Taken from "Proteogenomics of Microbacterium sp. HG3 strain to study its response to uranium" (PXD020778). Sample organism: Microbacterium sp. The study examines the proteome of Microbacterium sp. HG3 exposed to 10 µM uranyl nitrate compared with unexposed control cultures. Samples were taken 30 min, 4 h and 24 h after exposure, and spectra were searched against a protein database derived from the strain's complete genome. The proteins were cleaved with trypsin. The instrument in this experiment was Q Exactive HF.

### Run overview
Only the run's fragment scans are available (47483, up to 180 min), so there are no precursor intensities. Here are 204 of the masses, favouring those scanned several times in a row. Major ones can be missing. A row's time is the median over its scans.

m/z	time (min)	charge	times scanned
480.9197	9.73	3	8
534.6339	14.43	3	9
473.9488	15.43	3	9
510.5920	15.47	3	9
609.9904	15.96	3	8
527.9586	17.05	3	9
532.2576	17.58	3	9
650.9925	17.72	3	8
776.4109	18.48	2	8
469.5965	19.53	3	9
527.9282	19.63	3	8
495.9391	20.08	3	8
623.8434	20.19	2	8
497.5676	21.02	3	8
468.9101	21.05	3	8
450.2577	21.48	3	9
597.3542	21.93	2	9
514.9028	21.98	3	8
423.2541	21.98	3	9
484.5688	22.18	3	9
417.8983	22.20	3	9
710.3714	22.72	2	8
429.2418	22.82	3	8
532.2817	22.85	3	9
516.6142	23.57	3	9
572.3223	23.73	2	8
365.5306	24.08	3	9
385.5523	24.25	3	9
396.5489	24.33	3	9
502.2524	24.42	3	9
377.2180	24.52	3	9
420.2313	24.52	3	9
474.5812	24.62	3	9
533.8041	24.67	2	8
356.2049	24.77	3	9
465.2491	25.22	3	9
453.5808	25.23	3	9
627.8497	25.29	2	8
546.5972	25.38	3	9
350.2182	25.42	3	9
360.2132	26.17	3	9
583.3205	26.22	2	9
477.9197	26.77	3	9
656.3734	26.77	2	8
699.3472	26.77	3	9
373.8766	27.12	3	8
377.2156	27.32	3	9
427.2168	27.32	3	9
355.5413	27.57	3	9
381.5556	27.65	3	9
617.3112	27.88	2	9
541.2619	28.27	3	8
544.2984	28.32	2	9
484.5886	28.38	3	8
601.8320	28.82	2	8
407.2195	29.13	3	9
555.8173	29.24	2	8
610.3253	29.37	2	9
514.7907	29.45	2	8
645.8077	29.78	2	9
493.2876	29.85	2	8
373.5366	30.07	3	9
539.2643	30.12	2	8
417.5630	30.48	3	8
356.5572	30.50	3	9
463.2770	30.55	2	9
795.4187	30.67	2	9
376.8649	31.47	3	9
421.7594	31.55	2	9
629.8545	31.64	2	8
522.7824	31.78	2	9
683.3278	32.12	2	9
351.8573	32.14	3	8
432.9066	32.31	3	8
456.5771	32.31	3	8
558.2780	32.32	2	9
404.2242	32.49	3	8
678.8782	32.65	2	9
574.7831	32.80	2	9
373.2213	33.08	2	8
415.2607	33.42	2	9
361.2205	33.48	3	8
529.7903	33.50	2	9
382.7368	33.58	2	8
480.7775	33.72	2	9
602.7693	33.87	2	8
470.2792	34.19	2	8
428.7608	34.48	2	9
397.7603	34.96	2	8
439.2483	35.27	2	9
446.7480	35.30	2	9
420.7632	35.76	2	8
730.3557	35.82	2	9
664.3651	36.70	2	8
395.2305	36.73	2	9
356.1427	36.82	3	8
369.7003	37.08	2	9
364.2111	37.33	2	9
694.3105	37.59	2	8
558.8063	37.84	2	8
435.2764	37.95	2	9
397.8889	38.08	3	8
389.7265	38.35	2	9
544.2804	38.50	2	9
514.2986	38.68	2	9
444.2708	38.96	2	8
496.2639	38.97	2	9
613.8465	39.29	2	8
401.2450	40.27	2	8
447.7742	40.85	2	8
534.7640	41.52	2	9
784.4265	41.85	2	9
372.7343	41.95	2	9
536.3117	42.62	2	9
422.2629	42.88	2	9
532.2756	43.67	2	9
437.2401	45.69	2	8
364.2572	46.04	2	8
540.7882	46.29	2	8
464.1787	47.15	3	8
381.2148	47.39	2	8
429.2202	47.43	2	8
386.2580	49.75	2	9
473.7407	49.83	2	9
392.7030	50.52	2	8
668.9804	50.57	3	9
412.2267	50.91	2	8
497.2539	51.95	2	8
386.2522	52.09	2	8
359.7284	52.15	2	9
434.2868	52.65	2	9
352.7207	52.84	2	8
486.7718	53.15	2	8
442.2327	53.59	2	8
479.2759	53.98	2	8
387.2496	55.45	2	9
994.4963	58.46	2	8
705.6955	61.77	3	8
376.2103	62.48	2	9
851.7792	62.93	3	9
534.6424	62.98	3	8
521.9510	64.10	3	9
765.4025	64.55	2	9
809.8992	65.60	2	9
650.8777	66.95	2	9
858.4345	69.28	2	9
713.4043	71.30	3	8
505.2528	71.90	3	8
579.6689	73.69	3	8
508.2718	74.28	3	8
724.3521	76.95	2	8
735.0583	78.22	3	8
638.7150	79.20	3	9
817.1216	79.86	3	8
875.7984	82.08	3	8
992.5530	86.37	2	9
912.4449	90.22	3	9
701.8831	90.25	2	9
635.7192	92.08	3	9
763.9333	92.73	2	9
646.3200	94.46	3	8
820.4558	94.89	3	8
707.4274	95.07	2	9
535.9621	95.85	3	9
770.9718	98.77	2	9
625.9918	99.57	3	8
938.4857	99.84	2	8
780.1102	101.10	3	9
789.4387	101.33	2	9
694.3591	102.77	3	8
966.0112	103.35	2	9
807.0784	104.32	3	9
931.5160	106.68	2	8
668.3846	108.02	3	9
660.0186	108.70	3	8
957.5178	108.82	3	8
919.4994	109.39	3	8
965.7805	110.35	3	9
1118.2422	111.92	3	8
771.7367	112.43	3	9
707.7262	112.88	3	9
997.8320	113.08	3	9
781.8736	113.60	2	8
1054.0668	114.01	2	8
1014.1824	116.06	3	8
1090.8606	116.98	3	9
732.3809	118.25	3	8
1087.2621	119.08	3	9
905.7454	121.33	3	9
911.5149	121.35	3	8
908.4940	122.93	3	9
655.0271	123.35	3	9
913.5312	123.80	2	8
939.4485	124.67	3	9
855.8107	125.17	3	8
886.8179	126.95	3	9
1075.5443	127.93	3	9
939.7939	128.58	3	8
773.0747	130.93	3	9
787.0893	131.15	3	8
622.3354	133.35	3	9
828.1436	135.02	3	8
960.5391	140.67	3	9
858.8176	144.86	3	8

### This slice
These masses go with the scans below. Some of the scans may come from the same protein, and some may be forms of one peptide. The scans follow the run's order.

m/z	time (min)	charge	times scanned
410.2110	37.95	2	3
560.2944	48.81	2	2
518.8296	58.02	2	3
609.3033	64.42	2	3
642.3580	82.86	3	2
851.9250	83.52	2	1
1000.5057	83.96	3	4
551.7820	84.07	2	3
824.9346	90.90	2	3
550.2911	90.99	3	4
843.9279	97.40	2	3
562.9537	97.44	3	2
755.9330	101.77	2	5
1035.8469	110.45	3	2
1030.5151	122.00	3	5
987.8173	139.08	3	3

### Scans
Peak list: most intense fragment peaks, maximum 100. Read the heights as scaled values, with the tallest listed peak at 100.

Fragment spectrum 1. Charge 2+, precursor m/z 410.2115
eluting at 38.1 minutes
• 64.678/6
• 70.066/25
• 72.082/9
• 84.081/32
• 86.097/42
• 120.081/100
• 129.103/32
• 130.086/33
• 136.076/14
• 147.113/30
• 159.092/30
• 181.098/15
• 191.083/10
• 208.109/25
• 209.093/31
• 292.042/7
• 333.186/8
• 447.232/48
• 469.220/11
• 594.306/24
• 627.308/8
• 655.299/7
Peak annotations: 120.08 immonium F, 447.23 y4, 130.09 y1-NH3, 84.08 immonium K-NH3, 129.10 y1-H2O, 209.09 b2-NH3, 159.09 immonium W, 147.11 y1, 208.11 b2-H2O, 70.07 immonium P, 594.31 y5, 469.22 b5-H2O, 333.19 y2, 655.30 b6-H2O
Call: QPFGGWK
Posterior probability: 98%
From: L-glutamate gamma-semialdehyde dehydrogenase (F6W70_01005, A0AAD3ZZ11, Microbacterium maritypicum)

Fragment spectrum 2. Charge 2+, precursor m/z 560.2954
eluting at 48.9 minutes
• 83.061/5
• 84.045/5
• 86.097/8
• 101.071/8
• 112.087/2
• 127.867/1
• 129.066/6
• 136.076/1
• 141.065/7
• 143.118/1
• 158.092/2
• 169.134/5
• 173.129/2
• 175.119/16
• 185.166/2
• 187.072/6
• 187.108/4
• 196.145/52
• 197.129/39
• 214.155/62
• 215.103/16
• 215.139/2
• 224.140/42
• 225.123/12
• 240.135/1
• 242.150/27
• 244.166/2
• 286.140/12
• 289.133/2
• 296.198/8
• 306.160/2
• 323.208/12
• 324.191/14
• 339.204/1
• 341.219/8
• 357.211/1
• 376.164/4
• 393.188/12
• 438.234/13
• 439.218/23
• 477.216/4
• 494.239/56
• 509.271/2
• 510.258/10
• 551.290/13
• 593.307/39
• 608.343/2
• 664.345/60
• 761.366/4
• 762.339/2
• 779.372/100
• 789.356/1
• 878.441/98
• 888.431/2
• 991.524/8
Peak annotations: 779.37 y7, 878.44 y8, 214.16 a2, 664.35 y6, 494.24 y4, 224.14 b2-H2O, 593.31 y5, 242.15 b2, 439.22 b4-NH3, 175.12 y1, 215.10 internal-VD, 324.19 b3-NH3, 438.23 b4-H2O, 551.29 p-H2O++, 393.19 y3, 323.21 b3-H2O, 286.14 internal-VDA, 225.12 b2-NH3, 510.26 b5-NH3, 341.22 b3, 101.07 a1, 86.10 immonium L/I, 991.52 y9, 187.07 internal-DA, 84.05 immonium Q-NH3, 187.11 internal-VD-CO, 477.22 y4-NH3, 761.37 y7-H2O, 376.16 y3-NH3, 509.27 b5-H2O, 306.16 y2, 112.09 immonium R-NH3, 158.09 y1-NH3, 289.13 y2-NH3, 762.34 y7-NH3, 608.34 b6-H2O
Call: QLVDAVTSMR
Posterior probability: 99%
From: L-glutamate gamma-semialdehyde dehydrogenase (F6W70_01005, A0AAD3ZZ11, Microbacterium maritypicum)

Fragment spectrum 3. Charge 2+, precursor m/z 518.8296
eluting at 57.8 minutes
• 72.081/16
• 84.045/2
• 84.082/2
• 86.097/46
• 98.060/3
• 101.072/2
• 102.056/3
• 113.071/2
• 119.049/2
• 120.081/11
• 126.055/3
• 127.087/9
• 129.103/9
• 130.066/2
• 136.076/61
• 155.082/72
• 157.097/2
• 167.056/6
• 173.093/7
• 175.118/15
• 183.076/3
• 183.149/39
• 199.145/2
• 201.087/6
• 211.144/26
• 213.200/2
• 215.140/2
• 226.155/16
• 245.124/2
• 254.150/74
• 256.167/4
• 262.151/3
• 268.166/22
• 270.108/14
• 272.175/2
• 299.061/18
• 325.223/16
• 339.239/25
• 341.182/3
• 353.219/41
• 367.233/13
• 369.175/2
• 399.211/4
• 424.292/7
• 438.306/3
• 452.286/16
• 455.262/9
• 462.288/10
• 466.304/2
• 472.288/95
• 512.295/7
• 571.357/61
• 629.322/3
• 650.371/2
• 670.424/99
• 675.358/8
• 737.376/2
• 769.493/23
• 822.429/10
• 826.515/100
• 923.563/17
Peak annotations: 826.52 y8, 670.42 y6, 472.29 y4, 254.15 internal-PGV, 155.08 internal-PG, 571.36 y5, 86.10 immonium L/I, 353.22 internal-PGVV, 183.15 a2, 211.14 b2, 339.24 a4, 769.49 y7, 268.17 b3, 923.56 y9, 72.08 immonium V, 452.29 internal-PGVVV, 175.12 y1, 367.23 b4, 462.29 y9++, 455.26 y4-NH3, 129.10 internal-GV-CO, 127.09 internal-PG-CO, 256.17 internal-GVV, 262.15 y2, 438.31 a5, 199.15 internal-VV, 157.10 internal-GV, 466.30 b5, 245.12 y2-NH3
Call: IPGVVVPISR
Posterior probability: 50%
Other possibilities: LPGVVVPISR [50%]
Mass alone cannot separate the I and L versions.
From: L-glutamate gamma-semialdehyde dehydrogenase (F6W70_01005, A0AAD3ZZ11, Microbacterium maritypicum)

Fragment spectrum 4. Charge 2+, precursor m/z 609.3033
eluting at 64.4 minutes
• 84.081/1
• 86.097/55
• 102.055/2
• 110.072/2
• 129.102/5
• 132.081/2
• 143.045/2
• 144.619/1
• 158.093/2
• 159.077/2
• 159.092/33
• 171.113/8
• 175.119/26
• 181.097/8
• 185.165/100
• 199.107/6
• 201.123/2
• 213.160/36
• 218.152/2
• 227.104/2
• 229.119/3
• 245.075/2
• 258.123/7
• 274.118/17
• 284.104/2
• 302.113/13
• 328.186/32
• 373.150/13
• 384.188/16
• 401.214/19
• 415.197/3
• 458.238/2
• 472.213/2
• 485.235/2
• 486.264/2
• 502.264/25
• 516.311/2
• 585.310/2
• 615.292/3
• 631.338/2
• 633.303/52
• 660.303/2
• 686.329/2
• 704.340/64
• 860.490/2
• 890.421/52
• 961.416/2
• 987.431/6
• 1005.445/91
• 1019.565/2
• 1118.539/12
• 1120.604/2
Peak annotations: 185.17 a2, 1005.45 y8, 704.34 y6, 86.10 immonium L/I, 890.42 y7, 633.30 y5, 213.16 b2, 159.09 immonium W, 328.19 b3, 175.12 y1, 502.26 y4, 401.21 y3, 274.12 internal-DW-CO, 384.19 y3-NH3, 302.11 internal-DW, 373.15 internal-DWA, 1118.54 y9, 181.10 internal-TP-H2O, 171.11 internal-TP-CO, 258.12 internal-WA, 987.43 y8-H2O, 199.11 internal-TP, 415.20 internal-LDW, 615.29 y5-H2O, 229.12 internal-LD, 201.12 internal-LD-CO, 686.33 y6-H2O, 158.09 y1-NH3, 485.24 y4-NH3, 227.10 internal-PE, 102.06 immonium E
Call: VLDWAMTPER
Posterior probability: 99%
From: L-glutamate gamma-semialdehyde dehydrogenase (F6W70_01005, A0AAD3ZZ11, Microbacterium maritypicum)

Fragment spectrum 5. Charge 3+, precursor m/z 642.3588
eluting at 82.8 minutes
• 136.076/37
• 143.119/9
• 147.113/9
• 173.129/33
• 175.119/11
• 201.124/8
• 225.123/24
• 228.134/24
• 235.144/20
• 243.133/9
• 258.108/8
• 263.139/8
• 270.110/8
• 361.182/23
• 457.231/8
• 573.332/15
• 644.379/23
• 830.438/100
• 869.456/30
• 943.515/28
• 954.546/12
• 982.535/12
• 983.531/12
Peak annotations: 830.44 y8, 869.46 b8, 943.52 y9, 228.13 internal-LN, 361.18 y3, 644.38 y6, 573.33 y5, 983.53 b9 iso1, 982.54 b9, 954.55 a9, 175.12 y1, 258.11 internal-GEA
Call: SGNRLNLNLLGEAVLGER
Posterior probability: 90%
From: L-glutamate gamma-semialdehyde dehydrogenase (F6W70_01005, A0AAD3ZZ11, Microbacterium maritypicum)

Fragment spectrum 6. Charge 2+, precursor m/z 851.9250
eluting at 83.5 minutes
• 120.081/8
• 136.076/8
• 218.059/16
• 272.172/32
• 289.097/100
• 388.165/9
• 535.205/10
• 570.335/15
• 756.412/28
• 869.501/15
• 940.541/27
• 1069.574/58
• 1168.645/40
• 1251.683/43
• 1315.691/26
Peak annotations: 289.10 b3, 1069.57 y10, 1251.68 y12-CH4SO, 1168.65 y11, 272.17 y2, 756.41 y7, 940.54 y9, 1315.69 y12, 218.06 b2, 869.50 y8, 570.34 y6, 535.21 b5, 388.17 b4
Call: C(cam)GAVM(ox)VEALWAAGVPR
Posterior probability: 99%
From: L-glutamate gamma-semialdehyde dehydrogenase (F6W70_01005, A0AAD3ZZ11, Microbacterium maritypicum)

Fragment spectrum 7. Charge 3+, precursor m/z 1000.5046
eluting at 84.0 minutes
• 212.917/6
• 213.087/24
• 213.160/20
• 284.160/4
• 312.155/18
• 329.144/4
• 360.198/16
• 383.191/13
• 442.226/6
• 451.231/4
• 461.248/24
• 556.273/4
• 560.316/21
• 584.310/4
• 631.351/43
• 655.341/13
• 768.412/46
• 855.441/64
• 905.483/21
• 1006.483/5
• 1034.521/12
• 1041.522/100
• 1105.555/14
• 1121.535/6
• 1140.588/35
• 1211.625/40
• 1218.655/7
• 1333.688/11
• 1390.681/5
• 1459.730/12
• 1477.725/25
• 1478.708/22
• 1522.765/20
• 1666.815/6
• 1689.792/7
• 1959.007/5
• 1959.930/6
Peak annotations: 1041.52 y10, 855.44 y9, 768.41 b9, 631.35 y7, 1211.63 y12, 1140.59 y11, 1477.73 b16, 461.25 y5, 213.09 internal-PD, 560.32 y6, 905.48 b10, 1522.77 y15, 213.16 b2, 312.16 internal-PDV, 360.20 y4, 1105.56 b12, 655.34 b8, 383.19 internal-PDVA, 1034.52 b11, 1459.73 b16-H2O, 1333.69 b14, 1218.66 b13, 1689.79 b18, 1666.82 y17, 442.23 b5, 1959.01 b21, 1390.68 b15, 584.31 b7, 329.14 internal-VGGD, 451.23 internal-ALHE
Call: LVGGDAAALHEALDGSPDVAVWSHAVTGAGR
Posterior probability: 99%
From: L-glutamate gamma-semialdehyde dehydrogenase (F6W70_01005, A0AAD3ZZ11, Microbacterium maritypicum)

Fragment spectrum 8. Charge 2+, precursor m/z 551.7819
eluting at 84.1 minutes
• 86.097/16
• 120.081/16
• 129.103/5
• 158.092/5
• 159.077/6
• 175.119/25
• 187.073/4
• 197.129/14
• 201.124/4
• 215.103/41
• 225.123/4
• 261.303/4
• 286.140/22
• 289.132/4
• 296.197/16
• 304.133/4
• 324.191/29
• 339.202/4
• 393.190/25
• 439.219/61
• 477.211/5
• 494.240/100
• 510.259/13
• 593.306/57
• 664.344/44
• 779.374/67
Against scan 2, the neutral mass is about 17.03 Da lighter. Shared peaks include scan 2's y1, y3, y4, y5, y6 and y7. Shifted by that mass: that scan's b2 to 225.12, b3 to 324.19.
Peak annotations: 494.24 y4, 779.37 y7, 439.22 b4, 593.31 y5, 664.34 y6, 215.10 internal-VD, 324.19 b3, 175.12 y1, 393.19 y3, 286.14 internal-VDA, 86.10 immonium L/I, 296.20 a3, 197.13 a2, 510.26 b5, 159.08 internal-DA-CO, 477.21 y4-NH3, 158.09 y1-NH3, 201.12 internal-VT, 187.07 internal-DA, 225.12 b2, 289.13 y2-NH3
Call: (pyro)-QLVDAVTSMR
Posterior probability: 99%
From: L-glutamate gamma-semialdehyde dehydrogenase (F6W70_01005, A0AAD3ZZ11, Microbacterium maritypicum)

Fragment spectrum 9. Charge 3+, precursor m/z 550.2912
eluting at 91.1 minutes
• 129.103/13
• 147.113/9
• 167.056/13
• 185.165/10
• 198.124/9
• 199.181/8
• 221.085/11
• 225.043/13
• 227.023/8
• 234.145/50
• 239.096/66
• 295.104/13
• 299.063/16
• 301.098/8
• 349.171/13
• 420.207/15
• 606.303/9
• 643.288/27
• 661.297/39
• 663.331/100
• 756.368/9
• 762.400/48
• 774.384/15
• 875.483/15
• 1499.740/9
Peak annotations: 663.33 y7, 234.15 y2, 762.40 y8, 661.30 b7, 643.29 b7-H2O, 875.48 y9, 420.21 y4, 774.38 b8, 129.10 y1-H2O, 349.17 y3, 756.37 b8-H2O, 606.30 y6, 147.11 y1, 301.10 b3-H2O
Call: C(cam)SAASLAILVGSVADSK
Posterior probability: 99%
From: L-glutamate gamma-semialdehyde dehydrogenase (F6W70_01005, A0AAD3ZZ11, Microbacterium maritypicum)

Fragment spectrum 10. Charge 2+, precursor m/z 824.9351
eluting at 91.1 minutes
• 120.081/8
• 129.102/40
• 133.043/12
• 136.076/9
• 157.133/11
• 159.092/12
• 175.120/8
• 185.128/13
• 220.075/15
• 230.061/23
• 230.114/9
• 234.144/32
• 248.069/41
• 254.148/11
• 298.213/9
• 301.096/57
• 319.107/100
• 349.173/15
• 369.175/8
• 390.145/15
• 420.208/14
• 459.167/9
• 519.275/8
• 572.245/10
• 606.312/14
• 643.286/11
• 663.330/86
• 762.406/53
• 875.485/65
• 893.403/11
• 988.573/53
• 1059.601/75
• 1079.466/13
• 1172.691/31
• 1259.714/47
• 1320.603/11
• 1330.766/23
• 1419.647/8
Same neutral mass as scan 9, in a different charge state and at about the same time. Recurring here: that scan's y2, y3, y4, y6, y7, y8 and y9.
Peak annotations: 319.11 b3, 663.33 y7, 1059.60 y11, 875.49 y9, 301.10 b3-H2O, 988.57 y10, 762.41 y8, 1259.71 y13, 248.07 b2, 129.10 y1-H2O, 234.14 y2, 1172.69 y12, 230.06 b2-H2O, 1330.77 y14, 349.17 y3, 390.15 b4, 220.08 a2, 420.21 y4, 606.31 y6, 185.13 internal-LA, 133.04 a1, 157.13 internal-LA-CO, 643.29 b7-H2O, 572.25 b6-H2O, 230.11 internal-SAA, 298.21 internal-LAI, 459.17 b5-H2O, 519.28 y5
Call: C(cam)SAASLAILVGSVADSK
Posterior probability: 99%
From: L-glutamate gamma-semialdehyde dehydrogenase (F6W70_01005, A0AAD3ZZ11, Microbacterium maritypicum)

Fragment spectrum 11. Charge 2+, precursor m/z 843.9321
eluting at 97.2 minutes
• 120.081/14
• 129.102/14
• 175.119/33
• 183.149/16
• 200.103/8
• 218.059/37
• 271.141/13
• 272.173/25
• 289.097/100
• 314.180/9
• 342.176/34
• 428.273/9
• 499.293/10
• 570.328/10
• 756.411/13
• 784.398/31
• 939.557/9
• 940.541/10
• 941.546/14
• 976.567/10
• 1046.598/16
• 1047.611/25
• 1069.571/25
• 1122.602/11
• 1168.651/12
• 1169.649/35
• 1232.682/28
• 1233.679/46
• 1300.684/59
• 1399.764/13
Relative to scan 6, the neutral mass is about 15.99 Da lighter. Shared peaks include scan 6's b2, b3, y2, y6, y7, y9, y10 and y11.
Peak annotations: 289.10 b3, 218.06 b2, 175.12 y1, 272.17 y2, 1069.57 y10, 756.41 y7, 1168.65 y11, 570.33 y6, 499.29 y5, 940.54 y9, 200.10 internal-AAG
Call: C(cam)GAVMVEALWAAGVPR
Posterior probability: 90%
From: L-glutamate gamma-semialdehyde dehydrogenase (F6W70_01005, A0AAD3ZZ11, Microbacterium maritypicum)

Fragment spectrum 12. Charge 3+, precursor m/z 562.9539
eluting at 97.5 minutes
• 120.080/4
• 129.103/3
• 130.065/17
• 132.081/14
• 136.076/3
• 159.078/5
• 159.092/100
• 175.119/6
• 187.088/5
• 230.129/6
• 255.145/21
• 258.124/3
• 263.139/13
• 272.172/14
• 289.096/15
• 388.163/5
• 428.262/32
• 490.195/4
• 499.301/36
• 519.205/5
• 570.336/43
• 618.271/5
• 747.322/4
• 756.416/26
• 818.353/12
Same neutral mass as scan 11, in a different charge state and at about the same time. The peaks in common include that scan's b3, y1, y2, y5, y6 and y7.
Peak annotations: 159.09 immonium W, 570.34 y6, 499.30 y5, 428.26 y4, 756.42 y7, 255.15 y2-NH3, 289.10 b3, 272.17 y2, 818.35 b8, 230.13 internal-WA-CO, 175.12 y1, 519.21 b5, 618.27 b6, 388.16 b4, 747.32 b7, 258.12 internal-WA
Call: C(cam)GAVMVEALWAAGVPR
Posterior probability: 99%
From: L-glutamate gamma-semialdehyde dehydrogenase (F6W70_01005, A0AAD3ZZ11, Microbacterium maritypicum)

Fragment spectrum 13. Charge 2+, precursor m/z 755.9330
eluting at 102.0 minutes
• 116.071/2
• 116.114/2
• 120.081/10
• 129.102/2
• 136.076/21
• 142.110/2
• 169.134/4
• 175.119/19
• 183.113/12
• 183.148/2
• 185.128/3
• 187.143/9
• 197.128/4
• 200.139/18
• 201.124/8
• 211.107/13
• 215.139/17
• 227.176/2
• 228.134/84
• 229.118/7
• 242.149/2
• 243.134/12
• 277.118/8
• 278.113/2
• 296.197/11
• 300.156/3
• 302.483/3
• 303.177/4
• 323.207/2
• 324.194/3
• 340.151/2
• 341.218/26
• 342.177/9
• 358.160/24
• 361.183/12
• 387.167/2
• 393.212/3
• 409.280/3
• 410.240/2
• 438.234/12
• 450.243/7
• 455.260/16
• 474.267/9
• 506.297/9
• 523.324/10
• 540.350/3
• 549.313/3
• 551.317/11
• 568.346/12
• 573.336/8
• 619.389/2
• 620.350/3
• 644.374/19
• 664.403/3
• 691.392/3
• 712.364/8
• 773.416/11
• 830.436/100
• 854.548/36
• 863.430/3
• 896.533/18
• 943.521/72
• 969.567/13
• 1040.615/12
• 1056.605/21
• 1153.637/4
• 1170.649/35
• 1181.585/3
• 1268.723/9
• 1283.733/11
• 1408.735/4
Against scan 5, this peptide measures about 414.20 Da lighter. Recurring here: that scan's y1, y3, y5, y6, y8 and y9. Moved by the same mass: scan 5's b8 to 455.26 (b4 here).
Peak annotations: 830.44 y8, 228.13 b2, 943.52 y9, 1170.65 y11, 341.22 b3, 1056.61 y10, 175.12 y1, 644.37 y6, 200.14 a2, 455.26 b4, 211.11 b2-NH3, 438.23 b4-NH3, 361.18 y3, 568.35 b5, 773.42 y7, 1283.73 y12, 551.32 b5-NH3, 474.27 y4, 342.18 internal-NLN, 573.34 y5, 300.16 internal-LGE, 324.19 b3-NH3, 540.35 a5, 664.40 b6-NH3, 323.21 b3-H2O, 227.18 internal-LL
Call: LNLNLLGEAVLGER
Posterior probability: 99%
From: L-glutamate gamma-semialdehyde dehydrogenase (F6W70_01005, A0AAD3ZZ11, Microbacterium maritypicum)

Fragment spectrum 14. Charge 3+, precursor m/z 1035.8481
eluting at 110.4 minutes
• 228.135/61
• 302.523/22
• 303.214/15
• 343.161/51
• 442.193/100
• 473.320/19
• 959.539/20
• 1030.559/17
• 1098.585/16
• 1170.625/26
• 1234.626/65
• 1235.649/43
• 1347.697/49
Peak annotations: 442.19 internal-PTGAD, 1234.63 y12, 228.14 b3, 343.16 b4, 1347.70 y13, 1170.63 y12-CH4SO, 959.54 y9, 473.32 y4, 1030.56 y10, 303.21 y2
Call: GVADPTGADPLVEYEMLLGM(ox)ATGQAEAVRK
Posterior probability: 90%
From: L-glutamate gamma-semialdehyde dehydrogenase (F6W70_01005, A0AAD3ZZ11, Microbacterium maritypicum)

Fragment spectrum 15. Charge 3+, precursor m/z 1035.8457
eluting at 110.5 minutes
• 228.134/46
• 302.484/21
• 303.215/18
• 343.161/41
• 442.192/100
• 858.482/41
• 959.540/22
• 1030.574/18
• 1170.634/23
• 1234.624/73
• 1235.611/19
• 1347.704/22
The same precursor as scan 14 and at about the same time. Recurring here: that scan's b3, b4, y2, y9, y10, y12 and y13.
Peak annotations: 442.19 internal-PTGAD, 1234.62 y12, 228.13 b3, 858.48 y8, 343.16 b4, 1170.63 y12-CH4SO, 959.54 y9, 1347.70 y13, 1030.57 y10, 303.22 y2
Call: GVADPTGADPLVEYEMLLGM(ox)ATGQAEAVRK
Posterior probability: 90%
From: L-glutamate gamma-semialdehyde dehydrogenase (F6W70_01005, A0AAD3ZZ11, Microbacterium maritypicum)

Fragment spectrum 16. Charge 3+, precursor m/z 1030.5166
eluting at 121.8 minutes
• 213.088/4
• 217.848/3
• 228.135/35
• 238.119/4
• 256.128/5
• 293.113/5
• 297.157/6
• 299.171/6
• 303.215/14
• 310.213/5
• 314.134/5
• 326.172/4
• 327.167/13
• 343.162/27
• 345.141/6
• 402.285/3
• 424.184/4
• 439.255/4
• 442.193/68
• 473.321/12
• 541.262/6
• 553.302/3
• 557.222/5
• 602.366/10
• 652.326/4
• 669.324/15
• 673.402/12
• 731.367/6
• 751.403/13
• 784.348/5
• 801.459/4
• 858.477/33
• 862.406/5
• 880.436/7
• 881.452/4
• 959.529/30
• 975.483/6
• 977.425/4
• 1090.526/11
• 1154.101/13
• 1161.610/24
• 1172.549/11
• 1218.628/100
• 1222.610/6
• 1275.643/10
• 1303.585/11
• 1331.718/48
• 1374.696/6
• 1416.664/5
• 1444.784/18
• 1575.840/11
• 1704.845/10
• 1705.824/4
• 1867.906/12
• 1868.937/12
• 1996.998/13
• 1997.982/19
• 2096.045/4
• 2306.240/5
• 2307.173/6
Relative to scan 15, the neutral mass is about 15.99 Da lighter. Shared peaks include that scan's b3, b4, y2, y8 and y9. Shifted by that mass: that scan's y12 to 1218.63, y13 to 1331.72.
Peak annotations: 1218.63 y12, 442.19 internal-PTGAD, 1331.72 y13, 228.14 b3, 858.48 y8, 959.53 y9, 343.16 b4, 1161.61 y11, 1444.78 y14, 669.32 b8, 303.22 y2, 327.17 internal-PTGA, 1997.00 y18, 473.32 y4, 673.40 y6, 1575.84 y15, 602.37 y5, 541.26 b6, 345.14 internal-TGAD, 731.37 internal-PLVEYE, 1222.61 b13, 310.21 internal-PLV, 784.35 b9, 256.13 internal-PTG, 293.11 internal-EY, 314.13 internal-DPT, 439.26 internal-PLVE, 238.12 internal-PTG-H2O, 2096.05 y19, 801.46 y7, 326.17 internal-DPL, 213.09 internal-DP, 402.29 y3
Call: GVADPTGADPLVEYEMLLGMATGQAEAVRK
Posterior probability: 99%
From: L-glutamate gamma-semialdehyde dehydrogenase (F6W70_01005, A0AAD3ZZ11, Microbacterium maritypicum)

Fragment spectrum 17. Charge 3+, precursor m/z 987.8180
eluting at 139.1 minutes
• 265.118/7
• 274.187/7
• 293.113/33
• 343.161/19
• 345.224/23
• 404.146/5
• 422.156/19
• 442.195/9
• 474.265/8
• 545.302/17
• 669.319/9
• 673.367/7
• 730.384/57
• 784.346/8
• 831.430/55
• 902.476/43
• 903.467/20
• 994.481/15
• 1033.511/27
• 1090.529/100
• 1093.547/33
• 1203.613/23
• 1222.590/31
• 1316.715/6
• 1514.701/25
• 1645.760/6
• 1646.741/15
Relative to scan 16, the neutral mass is about 128.10 Da lighter. Recurring here: scan 16's b4, b8, b9 and b13. Moved by the same mass: that scan's y3 to 274.19 (y2 here), y4 to 345.22 (y3 here), y5 to 474.27 (y4 here), y6 to 545.30 (y5 here), y7 to 673.37 (y6 here).
Peak annotations: 1090.53 y11, 730.38 y7, 831.43 y8, 902.48 y9, 1093.55 b12, 293.11 internal-EY, 1222.59 b13, 1033.51 y10, 1514.70 b15, 345.22 y3, 1203.61 y12, 422.16 internal-EYE, 343.16 b4, 545.30 y5, 994.48 b11, 669.32 b8, 442.20 internal-PTGAD, 474.27 y4, 784.35 b9, 673.37 y6, 265.12 internal-EY-CO, 274.19 y2, 404.15 internal-EYE-H2O
Call: GVADPTGADPLVEYEMLLGMATGQAEAVR
Posterior probability: 99%
From: L-glutamate gamma-semialdehyde dehydrogenase (F6W70_01005, A0AAD3ZZ11, Microbacterium maritypicum)

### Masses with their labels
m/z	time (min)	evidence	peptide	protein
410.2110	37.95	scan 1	QPFGGWK	L-glutamate gamma-semialdehyde dehydrogenase (A0AAD3ZZ11)
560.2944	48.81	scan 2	QLVDAVTSMR	L-glutamate gamma-semialdehyde dehydrogenase (A0AAD3ZZ11)
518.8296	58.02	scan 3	IPGVVVPISR (I or L uncertain)	L-glutamate gamma-semialdehyde dehydrogenase (A0AAD3ZZ11)
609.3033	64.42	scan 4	VLDWAMTPER	L-glutamate gamma-semialdehyde dehydrogenase (A0AAD3ZZ11)
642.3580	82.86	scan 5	SGNRLNLNLLGEAVLGER	L-glutamate gamma-semialdehyde dehydrogenase (A0AAD3ZZ11)
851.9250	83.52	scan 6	C(cam)GAVM(ox)VEALWAAGVPR	L-glutamate gamma-semialdehyde dehydrogenase (A0AAD3ZZ11)
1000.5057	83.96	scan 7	LVGGDAAALHEALDGSPDVAVWSHAVTGAGR	L-glutamate gamma-semialdehyde dehydrogenase (A0AAD3ZZ11)
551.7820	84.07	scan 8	(pyro)-QLVDAVTSMR	L-glutamate gamma-semialdehyde dehydrogenase (A0AAD3ZZ11)
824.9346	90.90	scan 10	C(cam)SAASLAILVGSVADSK	L-glutamate gamma-semialdehyde dehydrogenase (A0AAD3ZZ11)
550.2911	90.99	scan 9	C(cam)SAASLAILVGSVADSK	L-glutamate gamma-semialdehyde dehydrogenase (A0AAD3ZZ11)
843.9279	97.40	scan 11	C(cam)GAVMVEALWAAGVPR	L-glutamate gamma-semialdehyde dehydrogenase (A0AAD3ZZ11)
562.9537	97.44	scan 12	C(cam)GAVMVEALWAAGVPR	L-glutamate gamma-semialdehyde dehydrogenase (A0AAD3ZZ11)
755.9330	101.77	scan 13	LNLNLLGEAVLGER	L-glutamate gamma-semialdehyde dehydrogenase (A0AAD3ZZ11)
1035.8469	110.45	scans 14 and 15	GVADPTGADPLVEYEMLLGM(ox)ATGQAEAVRK	L-glutamate gamma-semialdehyde dehydrogenase (A0AAD3ZZ11)
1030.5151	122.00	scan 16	GVADPTGADPLVEYEMLLGMATGQAEAVRK	L-glutamate gamma-semialdehyde dehydrogenase (A0AAD3ZZ11)
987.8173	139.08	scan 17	GVADPTGADPLVEYEMLLGMATGQAEAVR	L-glutamate gamma-semialdehyde dehydrogenase (A0AAD3ZZ11)

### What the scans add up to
- Scans 1, 2, 3, 4, 5, 6, 7, 8, 9, 10, 11, 12, 13, 14, 15, 16 and 17: 11 peptides of L-glutamate gamma-semialdehyde dehydrogenase (F6W70_01005, A0AAD3ZZ11, Microbacterium maritypicum). These scans cover residues 100-109, 138-155, 326-335, 362-391, 658-673, 757-773, 778-787, 920-926 and 1096-1126 of its 1156 residues.